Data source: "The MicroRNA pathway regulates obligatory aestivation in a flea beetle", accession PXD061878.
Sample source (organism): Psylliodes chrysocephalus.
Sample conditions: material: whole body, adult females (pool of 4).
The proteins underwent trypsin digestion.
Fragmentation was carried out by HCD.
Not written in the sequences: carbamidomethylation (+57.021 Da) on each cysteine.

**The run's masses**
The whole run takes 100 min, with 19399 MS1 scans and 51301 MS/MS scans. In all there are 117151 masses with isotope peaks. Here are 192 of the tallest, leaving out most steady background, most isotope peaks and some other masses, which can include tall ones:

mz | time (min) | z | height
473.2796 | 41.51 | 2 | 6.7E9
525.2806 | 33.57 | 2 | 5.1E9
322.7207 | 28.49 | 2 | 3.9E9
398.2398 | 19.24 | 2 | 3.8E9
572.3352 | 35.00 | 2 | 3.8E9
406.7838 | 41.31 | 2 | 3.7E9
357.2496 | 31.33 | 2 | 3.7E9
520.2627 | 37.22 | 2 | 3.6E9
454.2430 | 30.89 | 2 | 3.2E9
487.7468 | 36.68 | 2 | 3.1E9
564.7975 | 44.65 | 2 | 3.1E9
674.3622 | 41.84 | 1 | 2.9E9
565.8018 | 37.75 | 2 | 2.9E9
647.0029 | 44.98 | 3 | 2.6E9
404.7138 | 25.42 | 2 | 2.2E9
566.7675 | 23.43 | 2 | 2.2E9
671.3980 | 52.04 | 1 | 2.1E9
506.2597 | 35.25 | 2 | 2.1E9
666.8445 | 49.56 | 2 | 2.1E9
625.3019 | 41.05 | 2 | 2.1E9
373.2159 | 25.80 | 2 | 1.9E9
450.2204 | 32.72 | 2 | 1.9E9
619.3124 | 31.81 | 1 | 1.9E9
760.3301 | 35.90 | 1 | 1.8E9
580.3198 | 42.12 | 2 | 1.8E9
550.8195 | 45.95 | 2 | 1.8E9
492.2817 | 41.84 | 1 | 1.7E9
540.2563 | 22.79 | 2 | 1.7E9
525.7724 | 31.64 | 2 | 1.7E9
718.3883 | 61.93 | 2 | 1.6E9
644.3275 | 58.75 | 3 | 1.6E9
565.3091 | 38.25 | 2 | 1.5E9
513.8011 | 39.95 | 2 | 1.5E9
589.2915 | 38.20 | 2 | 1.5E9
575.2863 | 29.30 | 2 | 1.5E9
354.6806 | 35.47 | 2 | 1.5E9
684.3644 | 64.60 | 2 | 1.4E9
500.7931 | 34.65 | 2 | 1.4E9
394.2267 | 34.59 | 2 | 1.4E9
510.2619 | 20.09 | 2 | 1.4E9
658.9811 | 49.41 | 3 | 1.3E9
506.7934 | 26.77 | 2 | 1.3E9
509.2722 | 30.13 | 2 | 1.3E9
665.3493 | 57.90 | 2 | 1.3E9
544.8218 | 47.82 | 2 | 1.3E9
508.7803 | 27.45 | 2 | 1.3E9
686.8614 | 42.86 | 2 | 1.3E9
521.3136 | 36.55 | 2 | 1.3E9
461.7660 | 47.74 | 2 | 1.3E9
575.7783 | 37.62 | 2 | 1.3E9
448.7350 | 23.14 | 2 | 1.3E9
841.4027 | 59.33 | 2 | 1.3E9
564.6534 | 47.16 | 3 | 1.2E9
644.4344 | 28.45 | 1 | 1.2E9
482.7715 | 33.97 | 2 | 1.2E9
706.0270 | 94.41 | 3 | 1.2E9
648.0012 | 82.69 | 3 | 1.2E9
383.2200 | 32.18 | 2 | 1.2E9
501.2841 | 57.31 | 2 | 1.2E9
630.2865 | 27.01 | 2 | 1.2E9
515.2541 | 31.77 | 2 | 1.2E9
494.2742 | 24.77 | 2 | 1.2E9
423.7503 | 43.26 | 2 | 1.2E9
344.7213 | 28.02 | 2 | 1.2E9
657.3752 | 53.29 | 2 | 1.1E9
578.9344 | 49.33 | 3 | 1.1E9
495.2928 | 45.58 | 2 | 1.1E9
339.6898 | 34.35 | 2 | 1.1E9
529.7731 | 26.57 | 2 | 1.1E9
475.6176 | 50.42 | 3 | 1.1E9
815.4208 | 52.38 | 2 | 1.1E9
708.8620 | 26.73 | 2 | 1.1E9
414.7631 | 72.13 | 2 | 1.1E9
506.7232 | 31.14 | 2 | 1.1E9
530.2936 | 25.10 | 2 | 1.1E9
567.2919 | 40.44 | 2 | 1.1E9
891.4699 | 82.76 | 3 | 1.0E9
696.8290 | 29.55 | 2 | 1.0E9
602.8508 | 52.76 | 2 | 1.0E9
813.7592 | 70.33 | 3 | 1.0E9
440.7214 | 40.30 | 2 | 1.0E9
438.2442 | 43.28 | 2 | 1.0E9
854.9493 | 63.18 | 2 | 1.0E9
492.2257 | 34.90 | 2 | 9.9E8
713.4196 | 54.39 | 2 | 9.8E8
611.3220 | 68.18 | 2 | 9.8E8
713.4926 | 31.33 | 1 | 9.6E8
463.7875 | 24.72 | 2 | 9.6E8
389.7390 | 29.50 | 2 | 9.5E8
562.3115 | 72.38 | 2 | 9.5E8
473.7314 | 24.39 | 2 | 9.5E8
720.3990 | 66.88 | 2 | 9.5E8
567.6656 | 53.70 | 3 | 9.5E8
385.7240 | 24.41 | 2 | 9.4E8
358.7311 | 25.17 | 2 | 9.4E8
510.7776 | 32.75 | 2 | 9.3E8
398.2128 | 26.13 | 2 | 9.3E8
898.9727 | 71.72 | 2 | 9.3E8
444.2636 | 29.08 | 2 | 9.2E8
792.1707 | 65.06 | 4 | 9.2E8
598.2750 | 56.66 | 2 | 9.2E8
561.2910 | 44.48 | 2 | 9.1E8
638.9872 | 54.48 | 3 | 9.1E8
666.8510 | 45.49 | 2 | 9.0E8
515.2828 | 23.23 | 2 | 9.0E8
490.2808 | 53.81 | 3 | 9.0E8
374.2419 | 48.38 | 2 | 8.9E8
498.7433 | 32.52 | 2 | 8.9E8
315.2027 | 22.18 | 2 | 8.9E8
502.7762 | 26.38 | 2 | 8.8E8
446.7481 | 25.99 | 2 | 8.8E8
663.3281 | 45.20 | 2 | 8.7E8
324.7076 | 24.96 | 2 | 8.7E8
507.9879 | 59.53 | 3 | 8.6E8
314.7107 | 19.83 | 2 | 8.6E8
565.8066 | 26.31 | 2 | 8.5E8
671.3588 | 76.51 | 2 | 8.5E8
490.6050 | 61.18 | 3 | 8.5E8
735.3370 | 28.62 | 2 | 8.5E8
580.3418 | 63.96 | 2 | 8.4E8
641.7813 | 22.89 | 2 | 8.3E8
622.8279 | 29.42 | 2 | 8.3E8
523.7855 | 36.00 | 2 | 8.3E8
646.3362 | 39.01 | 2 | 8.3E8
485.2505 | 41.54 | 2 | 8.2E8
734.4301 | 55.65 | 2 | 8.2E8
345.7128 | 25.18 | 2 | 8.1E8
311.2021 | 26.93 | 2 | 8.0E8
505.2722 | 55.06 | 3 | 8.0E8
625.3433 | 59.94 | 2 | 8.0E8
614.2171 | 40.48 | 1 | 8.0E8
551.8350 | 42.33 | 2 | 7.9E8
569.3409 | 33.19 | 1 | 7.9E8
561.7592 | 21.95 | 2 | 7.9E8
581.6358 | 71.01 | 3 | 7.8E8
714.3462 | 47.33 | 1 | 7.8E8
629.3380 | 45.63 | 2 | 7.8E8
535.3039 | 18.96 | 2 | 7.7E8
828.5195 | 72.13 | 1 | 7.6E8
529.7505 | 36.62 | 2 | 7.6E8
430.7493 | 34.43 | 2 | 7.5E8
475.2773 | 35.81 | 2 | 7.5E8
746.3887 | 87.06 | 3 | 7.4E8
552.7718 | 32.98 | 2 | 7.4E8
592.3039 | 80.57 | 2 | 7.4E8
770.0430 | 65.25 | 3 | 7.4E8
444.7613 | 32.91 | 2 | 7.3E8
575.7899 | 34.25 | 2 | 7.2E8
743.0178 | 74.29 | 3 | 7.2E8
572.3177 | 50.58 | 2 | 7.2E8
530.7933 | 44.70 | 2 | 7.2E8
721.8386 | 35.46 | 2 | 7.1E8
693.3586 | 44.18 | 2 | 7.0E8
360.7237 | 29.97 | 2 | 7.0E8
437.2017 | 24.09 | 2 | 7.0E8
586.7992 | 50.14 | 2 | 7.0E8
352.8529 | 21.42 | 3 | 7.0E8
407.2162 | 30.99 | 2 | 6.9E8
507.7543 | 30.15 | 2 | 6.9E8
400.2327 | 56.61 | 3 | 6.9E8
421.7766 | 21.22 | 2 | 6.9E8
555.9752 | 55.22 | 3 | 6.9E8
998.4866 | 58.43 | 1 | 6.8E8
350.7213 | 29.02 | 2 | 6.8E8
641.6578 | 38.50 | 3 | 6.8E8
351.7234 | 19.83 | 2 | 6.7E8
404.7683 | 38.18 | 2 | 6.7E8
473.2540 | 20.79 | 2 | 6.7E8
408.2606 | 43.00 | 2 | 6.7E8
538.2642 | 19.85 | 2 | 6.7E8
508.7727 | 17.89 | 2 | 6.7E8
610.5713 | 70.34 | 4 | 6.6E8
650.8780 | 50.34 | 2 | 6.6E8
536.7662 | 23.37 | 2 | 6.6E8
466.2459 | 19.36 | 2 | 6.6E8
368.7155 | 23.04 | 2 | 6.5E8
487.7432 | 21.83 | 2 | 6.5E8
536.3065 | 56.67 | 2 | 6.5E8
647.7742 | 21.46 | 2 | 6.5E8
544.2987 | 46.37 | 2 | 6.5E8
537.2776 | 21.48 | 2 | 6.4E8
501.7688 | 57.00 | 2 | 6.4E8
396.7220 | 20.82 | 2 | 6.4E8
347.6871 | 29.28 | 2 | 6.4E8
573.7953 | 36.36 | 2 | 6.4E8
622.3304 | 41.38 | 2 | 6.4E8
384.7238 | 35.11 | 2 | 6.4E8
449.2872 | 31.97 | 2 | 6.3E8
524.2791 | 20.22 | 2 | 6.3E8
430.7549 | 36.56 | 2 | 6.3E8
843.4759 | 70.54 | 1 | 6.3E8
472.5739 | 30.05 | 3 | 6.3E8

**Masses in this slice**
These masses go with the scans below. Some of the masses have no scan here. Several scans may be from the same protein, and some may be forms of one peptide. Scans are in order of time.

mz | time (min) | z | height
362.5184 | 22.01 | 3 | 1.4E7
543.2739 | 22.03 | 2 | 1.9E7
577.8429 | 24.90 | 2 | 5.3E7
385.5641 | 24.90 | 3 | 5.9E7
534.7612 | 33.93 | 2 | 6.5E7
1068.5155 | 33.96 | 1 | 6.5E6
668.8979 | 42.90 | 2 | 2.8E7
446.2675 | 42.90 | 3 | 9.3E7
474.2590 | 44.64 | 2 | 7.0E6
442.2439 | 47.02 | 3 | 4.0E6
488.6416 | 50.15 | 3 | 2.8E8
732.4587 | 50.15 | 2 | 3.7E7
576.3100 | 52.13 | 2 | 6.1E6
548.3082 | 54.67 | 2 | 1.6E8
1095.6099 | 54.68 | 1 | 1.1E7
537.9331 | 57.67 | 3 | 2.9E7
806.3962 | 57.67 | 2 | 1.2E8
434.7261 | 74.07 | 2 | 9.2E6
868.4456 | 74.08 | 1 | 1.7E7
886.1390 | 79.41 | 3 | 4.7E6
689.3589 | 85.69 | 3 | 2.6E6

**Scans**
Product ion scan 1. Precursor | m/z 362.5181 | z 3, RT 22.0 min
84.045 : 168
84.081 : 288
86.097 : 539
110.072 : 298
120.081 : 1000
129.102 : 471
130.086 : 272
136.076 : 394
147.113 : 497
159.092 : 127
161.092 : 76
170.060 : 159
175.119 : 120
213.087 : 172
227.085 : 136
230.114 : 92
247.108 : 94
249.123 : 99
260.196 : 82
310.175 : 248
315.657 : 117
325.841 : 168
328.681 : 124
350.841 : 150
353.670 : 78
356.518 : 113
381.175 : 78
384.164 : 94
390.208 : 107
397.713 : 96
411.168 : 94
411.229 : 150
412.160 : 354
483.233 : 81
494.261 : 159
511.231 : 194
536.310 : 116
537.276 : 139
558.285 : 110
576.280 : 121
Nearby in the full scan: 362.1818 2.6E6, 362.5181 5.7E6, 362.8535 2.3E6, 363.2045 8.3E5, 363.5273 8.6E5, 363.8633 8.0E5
Explained peaks: [(147.113, "y(1) +K"), (310.175, "y(2) +Y"), (411.229, "y(3) +T"), (558.285, "y(4) +F"), (397.713, "y(6) 2+ +HV"), (129.102, "y(1)-H2O"), (130.086, "y(1)-NH3"), (412.160, "b(3)-NH3"), (511.231, "b(4)-NH3"), (356.518, "parent-H2O 3+"), (249.123, "internal FT"), (84.045, "immonium Q-NH3"), (84.081, "immonium K-NH3"), (110.072, "immonium H"), (120.081, "immonium F"), (136.076, "immonium Y")]
Best hit: QYHVFTYK
Chance of being right: 99%
Alternative assignments: nothing close
Protein: Isocitrate dehydrogenase [NADP] (PSYICH_LOCUS5210, A0A9P0CM69)

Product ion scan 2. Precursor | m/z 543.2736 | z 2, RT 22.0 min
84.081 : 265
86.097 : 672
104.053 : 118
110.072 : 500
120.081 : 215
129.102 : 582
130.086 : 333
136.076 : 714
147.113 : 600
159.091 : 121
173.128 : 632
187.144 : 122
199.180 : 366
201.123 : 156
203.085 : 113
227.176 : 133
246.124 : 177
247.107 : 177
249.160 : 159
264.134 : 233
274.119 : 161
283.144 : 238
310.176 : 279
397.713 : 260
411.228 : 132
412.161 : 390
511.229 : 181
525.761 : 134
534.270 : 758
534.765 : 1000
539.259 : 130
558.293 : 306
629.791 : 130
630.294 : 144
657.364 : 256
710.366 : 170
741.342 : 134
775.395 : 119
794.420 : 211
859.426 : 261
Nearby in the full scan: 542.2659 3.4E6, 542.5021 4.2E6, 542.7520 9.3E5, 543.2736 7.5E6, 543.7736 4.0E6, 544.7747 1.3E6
The same neutral mass as scan 1, at another charge and at about the same time. Shared peaks include scan 1's y(1), y(2), y(3), y(4) and y(6) 2+.
Explained peaks: [(147.113, "y(1) +K"), (310.176, "y(2) +Y"), (411.228, "y(3) +T"), (558.293, "y(4) +F"), (657.364, "y(5) +V"), (794.420, "y(6) +H"), (397.713, "y(6) 2+"), (129.102, "y(1)-H2O"), (130.086, "y(1)-NH3"), (274.119, "b(2)-H2O"), (412.161, "b(3)-NH3"), (511.229, "b(4)-NH3"), (264.134, "a(2)"), (534.270, "parent-H2O 2+"), (534.765, "parent-NH3 2+"), (84.081, "immonium K-NH3"), (110.072, "immonium H"), (120.081, "immonium F"), (136.076, "immonium Y")]
Best hit: QYHVFTYK
Chance of being right: 99%
Alternative assignments: nothing close
Protein: Isocitrate dehydrogenase [NADP] (PSYICH_LOCUS5210, A0A9P0CM69)

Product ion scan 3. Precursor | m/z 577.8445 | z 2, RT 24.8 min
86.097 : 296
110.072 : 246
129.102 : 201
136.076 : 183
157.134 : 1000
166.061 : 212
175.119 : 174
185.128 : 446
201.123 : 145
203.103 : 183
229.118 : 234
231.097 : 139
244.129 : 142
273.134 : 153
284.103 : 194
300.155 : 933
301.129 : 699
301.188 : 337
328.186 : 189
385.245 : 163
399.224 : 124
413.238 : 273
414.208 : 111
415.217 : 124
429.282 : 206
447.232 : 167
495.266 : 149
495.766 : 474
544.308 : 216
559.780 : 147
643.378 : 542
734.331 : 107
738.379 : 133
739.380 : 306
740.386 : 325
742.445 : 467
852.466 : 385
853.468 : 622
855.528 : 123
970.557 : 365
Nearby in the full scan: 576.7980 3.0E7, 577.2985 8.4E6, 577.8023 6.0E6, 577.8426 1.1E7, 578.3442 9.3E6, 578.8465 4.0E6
Explained peaks: [(301.188, "y(3) +PGK"), (429.282, "y(4) +K"), (544.308, "y(5) +D"), (643.378, "y(6) +V"), (742.445, "y(7) +V"), (855.528, "y(8) +L"), (970.557, "y(9) +D"), (185.128, "b(2) +AI"), (300.155, "b(3) +D"), (413.238, "b(4) +L"), (129.102, "y(1)-H2O"), (157.134, "a(2)"), (385.245, "a(4)"), (201.123, "internal ID-CO"), (229.118, "internal ID"), (244.129, "internal DK"), (328.186, "internal DLV"), (86.097, "immonium L/I")]
Best hit: AIDLVVDKPGK
Chance of being right: 99%
Alternative assignments: nothing close
Protein: Isocitrate dehydrogenase [NADP] (PSYICH_LOCUS5210, A0A9P0CM69)

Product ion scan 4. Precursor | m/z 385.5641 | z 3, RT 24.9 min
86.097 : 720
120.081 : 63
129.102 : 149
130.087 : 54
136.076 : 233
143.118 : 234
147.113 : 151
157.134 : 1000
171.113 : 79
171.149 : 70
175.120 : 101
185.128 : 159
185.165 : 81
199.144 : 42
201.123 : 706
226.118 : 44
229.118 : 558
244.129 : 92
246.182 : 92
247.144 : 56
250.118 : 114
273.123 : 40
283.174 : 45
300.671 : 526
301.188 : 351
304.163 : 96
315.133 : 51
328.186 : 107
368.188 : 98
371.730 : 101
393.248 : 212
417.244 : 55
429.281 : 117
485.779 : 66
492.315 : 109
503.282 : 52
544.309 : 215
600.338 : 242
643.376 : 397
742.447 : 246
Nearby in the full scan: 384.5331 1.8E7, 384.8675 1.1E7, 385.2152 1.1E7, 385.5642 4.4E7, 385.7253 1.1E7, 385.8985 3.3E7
Same neutral mass as scan 3, in a different charge state and at about the same time. Shared peaks include scan 3's b(2), y(3), y(4), y(5), y(6) and y(7).
Explained peaks: [(147.113, "y(1) +K"), (301.188, "y(3) +PG"), (429.281, "y(4) +K"), (544.309, "y(5) +D"), (643.376, "y(6) +V"), (742.447, "y(7) +V"), (371.730, "y(7) 2+"), (485.779, "y(9) 2+ +DL"), (185.128, "b(2) +AI"), (129.102, "y(1)-H2O"), (130.087, "y(1)-NH3"), (283.174, "y(3)-H2O"), (157.134, "a(2)"), (171.149, "internal VV-CO"), (199.144, "internal VV"), (201.123, "internal ID-CO"), (229.118, "internal ID"), (244.129, "internal DK"), (328.186, "internal DLV"), (86.097, "immonium L/I")]
Best hit: AIDLVVDKPGK
Chance of being right: 99%
Alternative assignments: nothing close
Protein: Isocitrate dehydrogenase [NADP] (PSYICH_LOCUS5210, A0A9P0CM69)

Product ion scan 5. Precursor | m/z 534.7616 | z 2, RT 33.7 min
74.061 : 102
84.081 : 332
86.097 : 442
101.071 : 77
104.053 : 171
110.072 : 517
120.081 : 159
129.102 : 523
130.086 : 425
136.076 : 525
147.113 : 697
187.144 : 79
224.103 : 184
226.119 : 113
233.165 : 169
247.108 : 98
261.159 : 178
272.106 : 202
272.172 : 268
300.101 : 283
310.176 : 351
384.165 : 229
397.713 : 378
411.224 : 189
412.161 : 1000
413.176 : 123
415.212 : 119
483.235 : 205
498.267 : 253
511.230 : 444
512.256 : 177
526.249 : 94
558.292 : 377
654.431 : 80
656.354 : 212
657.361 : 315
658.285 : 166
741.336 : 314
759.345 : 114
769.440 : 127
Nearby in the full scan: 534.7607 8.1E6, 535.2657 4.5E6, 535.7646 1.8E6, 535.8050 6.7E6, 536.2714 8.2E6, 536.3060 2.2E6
Relative to scan 1, the neutral mass is about 17.02 Da lighter. The peaks in common include scan 1's y(1), y(2), y(3), y(4) and y(6) 2+.
Explained peaks: [(147.113, "y(1) +K"), (310.176, "y(2) +Y"), (411.224, "y(3) +T"), (558.292, "y(4) +F"), (657.361, "y(5) +V"), (397.713, "y(6) 2+ +H"), (412.161, "b(3) +(-17.03)-QYH"), (511.230, "b(4) +V"), (759.345, "b(6) +FT"), (129.102, "y(1)-H2O"), (130.086, "y(1)-NH3"), (741.336, "b(6)-H2O"), (247.108, "a(2)"), (384.165, "a(3)"), (483.235, "a(4)"), (526.249, "parent-NH3 2+"), (74.061, "immonium T"), (84.081, "immonium K-NH3"), (101.071, "immonium Q"), (110.072, "immonium H"), (120.081, "immonium F"), (136.076, "immonium Y")]
Best hit: (-17.03)-QYHVFTYK
Chance of being right: 99%
Alternative assignments: nothing close
Protein: Isocitrate dehydrogenase [NADP] (PSYICH_LOCUS5210, A0A9P0CM69)

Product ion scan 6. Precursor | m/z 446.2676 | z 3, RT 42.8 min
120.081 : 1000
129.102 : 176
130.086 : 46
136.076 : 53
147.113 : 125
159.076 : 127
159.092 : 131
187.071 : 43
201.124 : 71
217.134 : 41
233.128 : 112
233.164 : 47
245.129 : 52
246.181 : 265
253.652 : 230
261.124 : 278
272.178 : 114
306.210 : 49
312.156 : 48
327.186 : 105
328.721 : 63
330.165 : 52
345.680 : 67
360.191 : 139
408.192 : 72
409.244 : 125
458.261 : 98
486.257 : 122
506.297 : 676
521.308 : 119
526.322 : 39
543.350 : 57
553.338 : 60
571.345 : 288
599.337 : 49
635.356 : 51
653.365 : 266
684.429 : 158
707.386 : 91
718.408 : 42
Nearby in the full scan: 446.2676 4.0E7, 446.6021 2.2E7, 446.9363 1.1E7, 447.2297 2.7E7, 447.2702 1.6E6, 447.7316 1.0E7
Explained peaks: [(147.113, "y(1) +K"), (246.181, "y(2) +V"), (409.244, "y(3) +Y"), (506.297, "y(4) +P"), (253.652, "y(4) 2+"), (653.365, "y(5) +F"), (327.186, "y(5) 2+"), (458.261, "b(4)"), (571.345, "b(5) +L"), (684.429, "b(6) +I"), (129.102, "y(1)-H2O"), (130.086, "y(1)-NH3"), (553.338, "b(5)-H2O"), (543.350, "a(5)"), (201.124, "internal SL"), (217.134, "internal FP-CO"), (233.128, "internal PY-CO"), (245.129, "internal FP"), (261.124, "internal PY"), (312.156, "internal ESL-H2O"), (330.165, "internal ESL"), (360.191, "internal PYV"), (408.192, "internal FPY"), (120.081, "immonium F"), (136.076, "immonium Y")]
Best hit: IKESLIFPYVK
Chance of being right: 99%
Alternative assignments: nothing close
Protein: Isocitrate dehydrogenase [NADP] (PSYICH_LOCUS5210, A0A9P0CM69)

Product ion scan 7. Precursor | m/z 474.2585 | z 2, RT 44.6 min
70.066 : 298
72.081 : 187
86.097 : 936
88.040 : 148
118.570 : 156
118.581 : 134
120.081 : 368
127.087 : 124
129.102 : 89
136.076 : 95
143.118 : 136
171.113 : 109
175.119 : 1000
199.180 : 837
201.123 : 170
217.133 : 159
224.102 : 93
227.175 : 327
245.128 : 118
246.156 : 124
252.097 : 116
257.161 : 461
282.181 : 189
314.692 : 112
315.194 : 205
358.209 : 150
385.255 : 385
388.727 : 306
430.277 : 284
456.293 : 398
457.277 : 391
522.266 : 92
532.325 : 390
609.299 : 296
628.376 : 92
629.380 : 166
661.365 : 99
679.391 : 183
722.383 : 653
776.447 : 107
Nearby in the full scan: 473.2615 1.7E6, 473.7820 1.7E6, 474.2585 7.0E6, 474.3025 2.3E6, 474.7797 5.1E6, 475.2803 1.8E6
Explained peaks: [(175.119, "y(1) +R"), (385.255, "y(3) +PL"), (532.325, "y(4) +F"), (679.391, "y(5) +F"), (776.447, "y(6) +P"), (388.727, "y(6) 2+"), (252.097, "b(3)-NH3"), (70.066, "immonium P"), (86.097, "immonium L/I"), (120.081, "immonium F")]
Best hit: NGPFFPLR
Chance of being right: 99%
Alternative assignments: nothing close
Protein: Contactin (PSYICH_LOCUS4697, A0A9P0CJN8)

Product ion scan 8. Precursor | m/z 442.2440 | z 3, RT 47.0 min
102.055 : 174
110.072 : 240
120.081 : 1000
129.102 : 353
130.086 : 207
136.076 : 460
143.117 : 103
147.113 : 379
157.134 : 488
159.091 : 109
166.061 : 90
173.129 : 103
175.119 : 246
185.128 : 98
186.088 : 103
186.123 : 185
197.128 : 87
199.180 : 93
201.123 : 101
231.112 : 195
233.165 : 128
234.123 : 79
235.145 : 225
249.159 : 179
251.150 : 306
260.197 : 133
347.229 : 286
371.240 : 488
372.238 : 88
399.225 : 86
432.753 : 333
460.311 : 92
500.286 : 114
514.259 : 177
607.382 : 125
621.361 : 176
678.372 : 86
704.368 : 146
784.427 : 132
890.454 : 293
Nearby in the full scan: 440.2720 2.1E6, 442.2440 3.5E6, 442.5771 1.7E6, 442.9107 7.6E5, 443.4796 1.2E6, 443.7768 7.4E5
Explained peaks: [(175.119, "y(1) +R"), (371.240, "y(3) +PV"), (186.123, "y(3) 2+"), (500.286, "y(4) +E"), (704.368, "y(6) +GF"), (890.454, "y(7) +W"), (514.259, "y(8) 2+ +H"), (185.128, "b(2) +AL"), (678.372, "b(6)"), (157.134, "a(2)"), (197.128, "internal PV"), (251.150, "internal LH"), (102.055, "immonium E"), (110.072, "immonium H"), (120.081, "immonium F"), (159.091, "immonium W")]
Best hit: ALLHWGFEPVR
Chance of being right: 99%
Alternative assignments: nothing close
Protein: Contactin (PSYICH_LOCUS4697, A0A9P0CJN8)

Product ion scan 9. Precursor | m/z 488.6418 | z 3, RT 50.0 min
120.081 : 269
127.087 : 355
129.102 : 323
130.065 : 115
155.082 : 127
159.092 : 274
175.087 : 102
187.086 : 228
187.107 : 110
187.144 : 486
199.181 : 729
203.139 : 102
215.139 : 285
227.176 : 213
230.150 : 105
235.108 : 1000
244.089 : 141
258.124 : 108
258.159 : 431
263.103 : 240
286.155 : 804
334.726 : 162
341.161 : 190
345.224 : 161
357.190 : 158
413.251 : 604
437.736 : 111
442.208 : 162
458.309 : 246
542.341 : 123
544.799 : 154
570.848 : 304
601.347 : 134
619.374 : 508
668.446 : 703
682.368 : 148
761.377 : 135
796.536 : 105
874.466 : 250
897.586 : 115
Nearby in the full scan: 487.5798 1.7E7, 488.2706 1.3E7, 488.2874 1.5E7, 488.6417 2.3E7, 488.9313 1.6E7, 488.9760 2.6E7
Explained peaks: [(345.224, "y(3) +IGR"), (458.309, "y(4) +I"), (668.446, "y(6) +PI"), (334.726, "y(6) 2+"), (796.536, "y(7) +K"), (897.586, "y(8) +T"), (542.341, "y(9) 2+ +W"), (570.848, "y(10) 2+ +G"), (619.374, "y(11) 2+ +P"), (413.251, "y(11) 3+"), (227.176, "b(2) +LI"), (199.181, "a(2)"), (341.161, "internal PGW"), (442.208, "internal PGWT"), (159.092, "immonium W")]
Best hit: LIPGWTKPIIIGR
Chance of being right: 99%
Alternative assignments: nothing close
Protein: Isocitrate dehydrogenase [NADP] (PSYICH_LOCUS5210, A0A9P0CM69)

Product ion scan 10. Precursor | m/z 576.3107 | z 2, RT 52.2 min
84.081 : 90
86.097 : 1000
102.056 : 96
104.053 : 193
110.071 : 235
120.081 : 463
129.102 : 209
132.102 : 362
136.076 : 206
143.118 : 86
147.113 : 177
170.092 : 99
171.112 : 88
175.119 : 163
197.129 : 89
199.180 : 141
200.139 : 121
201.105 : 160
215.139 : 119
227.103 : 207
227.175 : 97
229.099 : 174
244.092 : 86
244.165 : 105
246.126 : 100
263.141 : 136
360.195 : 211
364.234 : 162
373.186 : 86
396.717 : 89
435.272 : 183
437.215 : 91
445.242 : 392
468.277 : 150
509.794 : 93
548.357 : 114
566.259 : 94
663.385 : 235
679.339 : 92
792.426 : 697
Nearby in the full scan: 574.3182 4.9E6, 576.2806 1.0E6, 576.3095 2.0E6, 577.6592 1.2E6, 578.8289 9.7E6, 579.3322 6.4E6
Explained peaks: [(175.119, "y(1) +R"), (437.215, "y(3) +DF"), (679.339, "y(5) +EI"), (792.426, "y(6) +L"), (396.717, "y(6) 2+"), (360.195, "b(3) +LVM(+15.99)"), (86.097, "immonium L/I"), (102.056, "immonium E"), (104.053, "immonium M"), (120.081, "immonium F")]
Best hit: LVM(+15.99)LEIDFR
Chance of being right: 95%
Alternative assignments: nothing close
Protein: DUF4371 domain-containing protein (PSYICH_LOCUS5535, A0A9P0G953)

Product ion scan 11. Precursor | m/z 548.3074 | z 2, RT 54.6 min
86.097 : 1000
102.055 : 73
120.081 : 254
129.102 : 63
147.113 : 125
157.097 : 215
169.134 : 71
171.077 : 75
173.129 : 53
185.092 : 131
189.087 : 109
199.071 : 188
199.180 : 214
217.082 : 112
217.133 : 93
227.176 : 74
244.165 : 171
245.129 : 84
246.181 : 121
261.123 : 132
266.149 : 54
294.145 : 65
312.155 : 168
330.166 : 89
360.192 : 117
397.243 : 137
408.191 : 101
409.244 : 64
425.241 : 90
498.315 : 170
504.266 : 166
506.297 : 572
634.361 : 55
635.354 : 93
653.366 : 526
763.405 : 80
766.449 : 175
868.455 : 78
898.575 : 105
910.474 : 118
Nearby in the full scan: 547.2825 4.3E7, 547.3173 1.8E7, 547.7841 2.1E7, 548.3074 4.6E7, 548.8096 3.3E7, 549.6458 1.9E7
Relative to scan 6, the neutral mass is about 241.18 Da lighter. The peaks in common include that scan's y(1), y(2), y(3), y(4) and y(5). Moved by the same mass: scan 6's b(4) to 217.082 (b(2) here), b(5) to 330.166 (b(3) here).
Explained peaks: [(147.113, "y(1) +K"), (246.181, "y(2) +V"), (409.244, "y(3) +Y"), (506.297, "y(4) +P"), (653.366, "y(5) +F"), (766.449, "y(6) +I"), (217.082, "b(2) +ES"), (330.166, "b(3) +L"), (129.102, "y(1)-H2O"), (199.071, "b(2)-H2O"), (312.155, "b(3)-H2O"), (425.241, "b(4)-H2O"), (102.055, "a(1)"), (189.087, "a(2)"), (199.180, "internal LI-CO"), (217.133, "internal FP-CO"), (227.176, "internal LI"), (245.129, "internal FP"), (261.123, "internal PY"), (360.192, "internal PYV"), (408.191, "internal FPY"), (86.097, "immonium L/I"), (120.081, "immonium F")]
Best hit: ESLIFPYVK
Chance of being right: 99%
Alternative assignments: nothing close
Protein: Isocitrate dehydrogenase [NADP] (PSYICH_LOCUS5210, A0A9P0CM69)

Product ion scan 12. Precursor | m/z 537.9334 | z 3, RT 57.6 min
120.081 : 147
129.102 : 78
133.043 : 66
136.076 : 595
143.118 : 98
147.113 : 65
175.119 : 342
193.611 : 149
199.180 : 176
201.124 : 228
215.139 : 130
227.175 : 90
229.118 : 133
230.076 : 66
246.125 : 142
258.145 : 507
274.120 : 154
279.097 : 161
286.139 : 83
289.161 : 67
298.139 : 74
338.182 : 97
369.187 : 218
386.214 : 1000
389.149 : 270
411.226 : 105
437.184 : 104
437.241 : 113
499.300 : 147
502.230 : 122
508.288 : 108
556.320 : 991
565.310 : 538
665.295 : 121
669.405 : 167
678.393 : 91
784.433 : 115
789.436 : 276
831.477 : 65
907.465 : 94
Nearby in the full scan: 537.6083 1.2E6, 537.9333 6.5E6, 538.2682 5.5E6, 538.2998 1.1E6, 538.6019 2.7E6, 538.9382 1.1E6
Explained peaks: [(175.119, "y(1) +R"), (289.161, "y(2) +N"), (386.214, "y(3) +P"), (193.611, "y(3) 2+"), (499.300, "y(4) +L"), (556.320, "y(5) +G"), (669.405, "y(6) +L"), (784.433, "y(7) +D"), (229.118, "b(2) +VE"), (389.149, "b(3) +C"), (502.230, "b(4) +L"), (665.295, "b(5) +Y"), (369.187, "y(3)-NH3"), (201.124, "a(2)"), (246.125, "internal CL-CO"), (274.120, "internal CL"), (279.097, "internal YD"), (286.139, "internal DLG"), (437.184, "internal CLY"), (133.043, "immonium C(cam)"), (136.076, "immonium Y")]
Best hit: VECLYYDLGLPNR
Chance of being right: 99%
Alternative assignments: nothing close
Protein: Isocitrate dehydrogenase [NADP] (PSYICH_LOCUS5210, A0A9P0CM69)
Likely co-fragmented peptide: IISMQMGGDLGAVYR [z=3] - b(2) 227.175, y(2) 338.182, y(4) 508.288, y(5) 565.310, y(6) 678.393, y(9) 907.465

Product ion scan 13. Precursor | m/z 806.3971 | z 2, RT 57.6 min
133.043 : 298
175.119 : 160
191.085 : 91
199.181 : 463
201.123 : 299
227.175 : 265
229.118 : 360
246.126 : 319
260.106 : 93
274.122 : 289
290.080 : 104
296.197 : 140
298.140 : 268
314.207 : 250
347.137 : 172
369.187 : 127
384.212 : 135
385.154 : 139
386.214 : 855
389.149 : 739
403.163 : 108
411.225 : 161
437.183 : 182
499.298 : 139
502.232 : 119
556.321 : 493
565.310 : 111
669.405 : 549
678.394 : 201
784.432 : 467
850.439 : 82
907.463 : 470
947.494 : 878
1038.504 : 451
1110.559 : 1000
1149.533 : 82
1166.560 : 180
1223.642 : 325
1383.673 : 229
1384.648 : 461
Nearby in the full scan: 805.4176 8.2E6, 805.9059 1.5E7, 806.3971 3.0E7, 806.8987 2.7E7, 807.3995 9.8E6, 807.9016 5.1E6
The same neutral mass as scan 12, at another charge and at about the same time. The peaks in common include that scan's b(3), b(4), y(1), y(3), y(4), y(5), y(6) and y(7).
Explained peaks: [(175.119, "y(1) +R"), (386.214, "y(3) +PN"), (499.298, "y(4) +L"), (556.321, "y(5) +G"), (669.405, "y(6) +L"), (784.432, "y(7) +D"), (947.494, "y(8) +Y"), (1110.559, "y(9) +Y"), (1223.642, "y(10) +L"), (1383.673, "y(11) +C"), (229.118, "b(2) +VE"), (389.149, "b(3) +C"), (502.232, "b(4) +L"), (369.187, "y(3)-NH3"), (201.123, "a(2)"), (246.126, "internal CL-CO"), (274.122, "internal CL"), (290.080, "internal EC"), (385.154, "internal ECL-H2O"), (403.163, "internal ECL"), (437.183, "internal CLY"), (133.043, "immonium C(cam)")]
Best hit: VECLYYDLGLPNR
Chance of being right: 99%
Alternative assignments: nothing close
Protein: Isocitrate dehydrogenase [NADP] (PSYICH_LOCUS5210, A0A9P0CM69)
Likely co-fragmented peptide: IISMQMGGDLGAVYR [z=2] - b(2) 227.175, b(3) 314.207, y(5) 565.310, y(6) 678.394, y(8) 850.439, y(9) 907.463, y(10) 1038.504, y(11) 1166.560

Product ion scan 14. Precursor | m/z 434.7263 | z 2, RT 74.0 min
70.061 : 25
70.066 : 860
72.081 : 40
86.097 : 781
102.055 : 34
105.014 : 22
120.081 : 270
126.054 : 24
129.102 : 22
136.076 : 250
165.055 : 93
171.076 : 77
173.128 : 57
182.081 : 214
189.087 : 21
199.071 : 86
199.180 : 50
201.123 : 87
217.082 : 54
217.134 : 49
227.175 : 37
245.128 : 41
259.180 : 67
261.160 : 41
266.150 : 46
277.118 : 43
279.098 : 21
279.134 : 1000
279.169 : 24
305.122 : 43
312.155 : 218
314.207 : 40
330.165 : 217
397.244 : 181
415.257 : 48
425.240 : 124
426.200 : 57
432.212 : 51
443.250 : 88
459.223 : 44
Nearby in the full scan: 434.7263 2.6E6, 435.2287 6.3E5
Compared with scan 11, this peptide measures about 227.16 Da lighter. The peaks in common include scan 11's b(2) and b(3). Moved by the same mass: scan 11's y(3) to 182.081 (y(1) here), y(4) to 279.134 (y(2) here), y(5) to 426.200 (y(3) here).
Explained peaks: [(182.081, "y(1) +Y"), (279.134, "y(2) +P"), (426.200, "y(3) +F"), (217.082, "b(2) +ES"), (330.165, "b(3) +L"), (443.250, "b(4) +I"), (199.071, "b(2)-H2O"), (312.155, "b(3)-H2O"), (425.240, "b(4)-H2O"), (102.055, "a(1)"), (189.087, "a(2)"), (415.257, "a(4)"), (173.128, "internal SL-CO"), (199.180, "internal LI-CO"), (201.123, "internal SL"), (217.134, "internal FP-CO"), (227.175, "internal LI"), (245.128, "internal FP"), (261.160, "internal IF"), (314.207, "internal SLI"), (70.066, "immonium P"), (86.097, "immonium L/I"), (120.081, "immonium F"), (136.076, "immonium Y")]
Best hit: ESLIFPY
Chance of being right: 95%
Alternative assignments: nothing close
Protein: Isocitrate dehydrogenase [NADP] (PSYICH_LOCUS5210, A0A9P0CM69)

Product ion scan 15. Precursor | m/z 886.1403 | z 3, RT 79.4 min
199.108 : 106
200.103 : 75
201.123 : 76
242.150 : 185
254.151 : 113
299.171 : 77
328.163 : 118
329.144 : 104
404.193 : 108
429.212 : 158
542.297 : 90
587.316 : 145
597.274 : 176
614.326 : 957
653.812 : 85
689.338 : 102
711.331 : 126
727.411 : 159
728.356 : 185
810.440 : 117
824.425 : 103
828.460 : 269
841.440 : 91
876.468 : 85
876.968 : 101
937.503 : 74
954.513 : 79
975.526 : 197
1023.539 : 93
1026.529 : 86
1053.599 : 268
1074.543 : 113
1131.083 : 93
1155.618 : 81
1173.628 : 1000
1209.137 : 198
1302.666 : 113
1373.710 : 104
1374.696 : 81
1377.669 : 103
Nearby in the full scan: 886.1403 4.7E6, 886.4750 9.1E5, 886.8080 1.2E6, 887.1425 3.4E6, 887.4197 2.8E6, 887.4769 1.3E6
Explained peaks: [(404.193, "y(3) +NDR"), (614.326, "y(5) +PL"), (727.411, "y(6) +I"), (828.460, "y(7) +T"), (975.526, "y(8) +F"), (1173.628, "y(10) +PT"), (587.316, "y(10) 2+"), (1302.666, "y(11) +E"), (1373.710, "y(12) +A"), (728.356, "b(7)"), (841.440, "b(8) +I"), (954.513, "b(9) +L"), (810.440, "y(7)-H2O"), (1155.618, "y(10)-H2O"), (254.151, "b(3)-H2O"), (711.331, "b(7)-NH3"), (824.425, "b(8)-NH3"), (937.503, "b(9)-NH3"), (1023.539, "b(10)-H2O"), (199.108, "internal PT"), (200.103, "internal QA"), (201.123, "internal SI"), (242.150, "internal IQ"), (328.163, "internal NNV"), (329.144, "internal QAE")]
Best hit: ASIENNVILSIQAEPTFTIPLNDR at M+1
Chance of being right: 90%
Alternative assignments: nothing close
Protein: Contactin (PSYICH_LOCUS4697, A0A9P0CJN8)

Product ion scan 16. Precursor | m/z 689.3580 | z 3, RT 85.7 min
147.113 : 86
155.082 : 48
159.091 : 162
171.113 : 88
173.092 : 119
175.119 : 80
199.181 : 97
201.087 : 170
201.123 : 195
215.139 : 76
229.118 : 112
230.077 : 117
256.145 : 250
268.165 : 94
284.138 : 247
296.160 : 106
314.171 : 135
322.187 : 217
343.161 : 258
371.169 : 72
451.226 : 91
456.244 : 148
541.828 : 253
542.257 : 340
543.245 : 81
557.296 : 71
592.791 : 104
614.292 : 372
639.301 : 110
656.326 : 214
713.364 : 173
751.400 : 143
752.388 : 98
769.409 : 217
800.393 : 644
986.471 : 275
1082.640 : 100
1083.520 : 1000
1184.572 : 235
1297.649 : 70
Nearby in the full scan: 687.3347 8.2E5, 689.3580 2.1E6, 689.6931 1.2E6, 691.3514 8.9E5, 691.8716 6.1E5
Explained peaks: [(175.119, "y(1) +R"), (322.187, "y(2) +F"), (451.226, "y(3) +E"), (614.292, "y(4) +Y"), (713.364, "y(5) +V"), (800.393, "y(6) +S"), (986.471, "y(7) +W"), (1083.520, "y(8) +P"), (1184.572, "y(9) +T"), (592.791, "y(9) 2+"), (1297.649, "y(10) +L"), (201.087, "b(2) +EA"), (314.171, "b(3) +I"), (656.326, "b(6) +IDN"), (769.409, "b(7) +I"), (296.160, "b(3)-H2O"), (639.301, "b(6)-NH3"), (751.400, "b(7)-H2O"), (752.388, "b(7)-NH3"), (173.092, "a(2)"), (201.123, "internal ID-CO"), (215.139, "internal LT"), (229.118, "internal ID"), (230.077, "internal DN"), (256.145, "internal PW-CO"), (284.138, "internal PW"), (343.161, "internal IDN"), (371.169, "internal PWS"), (456.244, "internal IIDN"), (159.091, "immonium W")]
Best hit: EAIIDNILTPWSVYEFR
Chance of being right: 99%
Alternative assignments: nothing close
Protein: Contactin (PSYICH_LOCUS4697, A0A9P0CJN8)

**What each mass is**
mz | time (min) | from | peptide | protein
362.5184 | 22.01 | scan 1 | QYHVFTYK | Isocitrate dehydrogenase [NADP] (A0A9P0CM69)
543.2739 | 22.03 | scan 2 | QYHVFTYK | Isocitrate dehydrogenase [NADP] (A0A9P0CM69)
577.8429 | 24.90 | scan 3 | AIDLVVDKPGK | Isocitrate dehydrogenase [NADP] (A0A9P0CM69)
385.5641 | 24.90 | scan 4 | AIDLVVDKPGK | Isocitrate dehydrogenase [NADP] (A0A9P0CM69)
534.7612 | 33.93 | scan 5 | (-17.03)-QYHVFTYK | Isocitrate dehydrogenase [NADP] (A0A9P0CM69)
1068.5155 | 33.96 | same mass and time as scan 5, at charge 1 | (-17.03)-QYHVFTYK | Isocitrate dehydrogenase [NADP] (A0A9P0CM69)
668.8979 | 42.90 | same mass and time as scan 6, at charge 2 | IKESLIFPYVK | Isocitrate dehydrogenase [NADP] (A0A9P0CM69)
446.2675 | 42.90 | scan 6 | IKESLIFPYVK | Isocitrate dehydrogenase [NADP] (A0A9P0CM69)
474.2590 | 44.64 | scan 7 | NGPFFPLR | Contactin (A0A9P0CJN8)
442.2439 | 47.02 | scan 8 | ALLHWGFEPVR | Contactin (A0A9P0CJN8)
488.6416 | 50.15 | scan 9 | LIPGWTKPIIIGR | Isocitrate dehydrogenase [NADP] (A0A9P0CM69)
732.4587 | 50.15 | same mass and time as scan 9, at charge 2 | LIPGWTKPIIIGR | Isocitrate dehydrogenase [NADP] (A0A9P0CM69)
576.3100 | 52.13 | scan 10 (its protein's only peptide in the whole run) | LVM(+15.99)LEIDFR | DUF4371 domain-containing protein (A0A9P0G953) (rests on one peptide)
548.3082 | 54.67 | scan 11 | ESLIFPYVK | Isocitrate dehydrogenase [NADP] (A0A9P0CM69)
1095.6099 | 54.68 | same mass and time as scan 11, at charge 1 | ESLIFPYVK | Isocitrate dehydrogenase [NADP] (A0A9P0CM69)
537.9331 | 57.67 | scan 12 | VECLYYDLGLPNR | Isocitrate dehydrogenase [NADP] (A0A9P0CM69)
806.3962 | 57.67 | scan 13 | VECLYYDLGLPNR | Isocitrate dehydrogenase [NADP] (A0A9P0CM69)
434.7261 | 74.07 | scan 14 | ESLIFPY | Isocitrate dehydrogenase [NADP] (A0A9P0CM69)
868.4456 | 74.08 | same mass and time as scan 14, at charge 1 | ESLIFPY | Isocitrate dehydrogenase [NADP] (A0A9P0CM69)
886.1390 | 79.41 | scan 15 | ASIENNVILSIQAEPTFTIPLNDR at M+1 | Contactin (A0A9P0CJN8)
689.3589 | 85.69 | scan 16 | EAIIDNILTPWSVYEFR | Contactin (A0A9P0CJN8)

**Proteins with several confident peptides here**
- Scans 1, 2, 3, 4, 5, 6, 9, 11, 12, 13 and 14: 7 peptides of Isocitrate dehydrogenase [NADP] (PSYICH_LOCUS5210, A0A9P0CM69). These scans cover residues 60-83, 154-166, 175-185 and 199-206 of its 441 residues.
- Scans 7, 8, 15 and 16: 4 peptides of Contactin (PSYICH_LOCUS4697, A0A9P0CJN8). These scans cover residues 234-244, 476-483, 571-594 and 938-954 of its 1320 residues.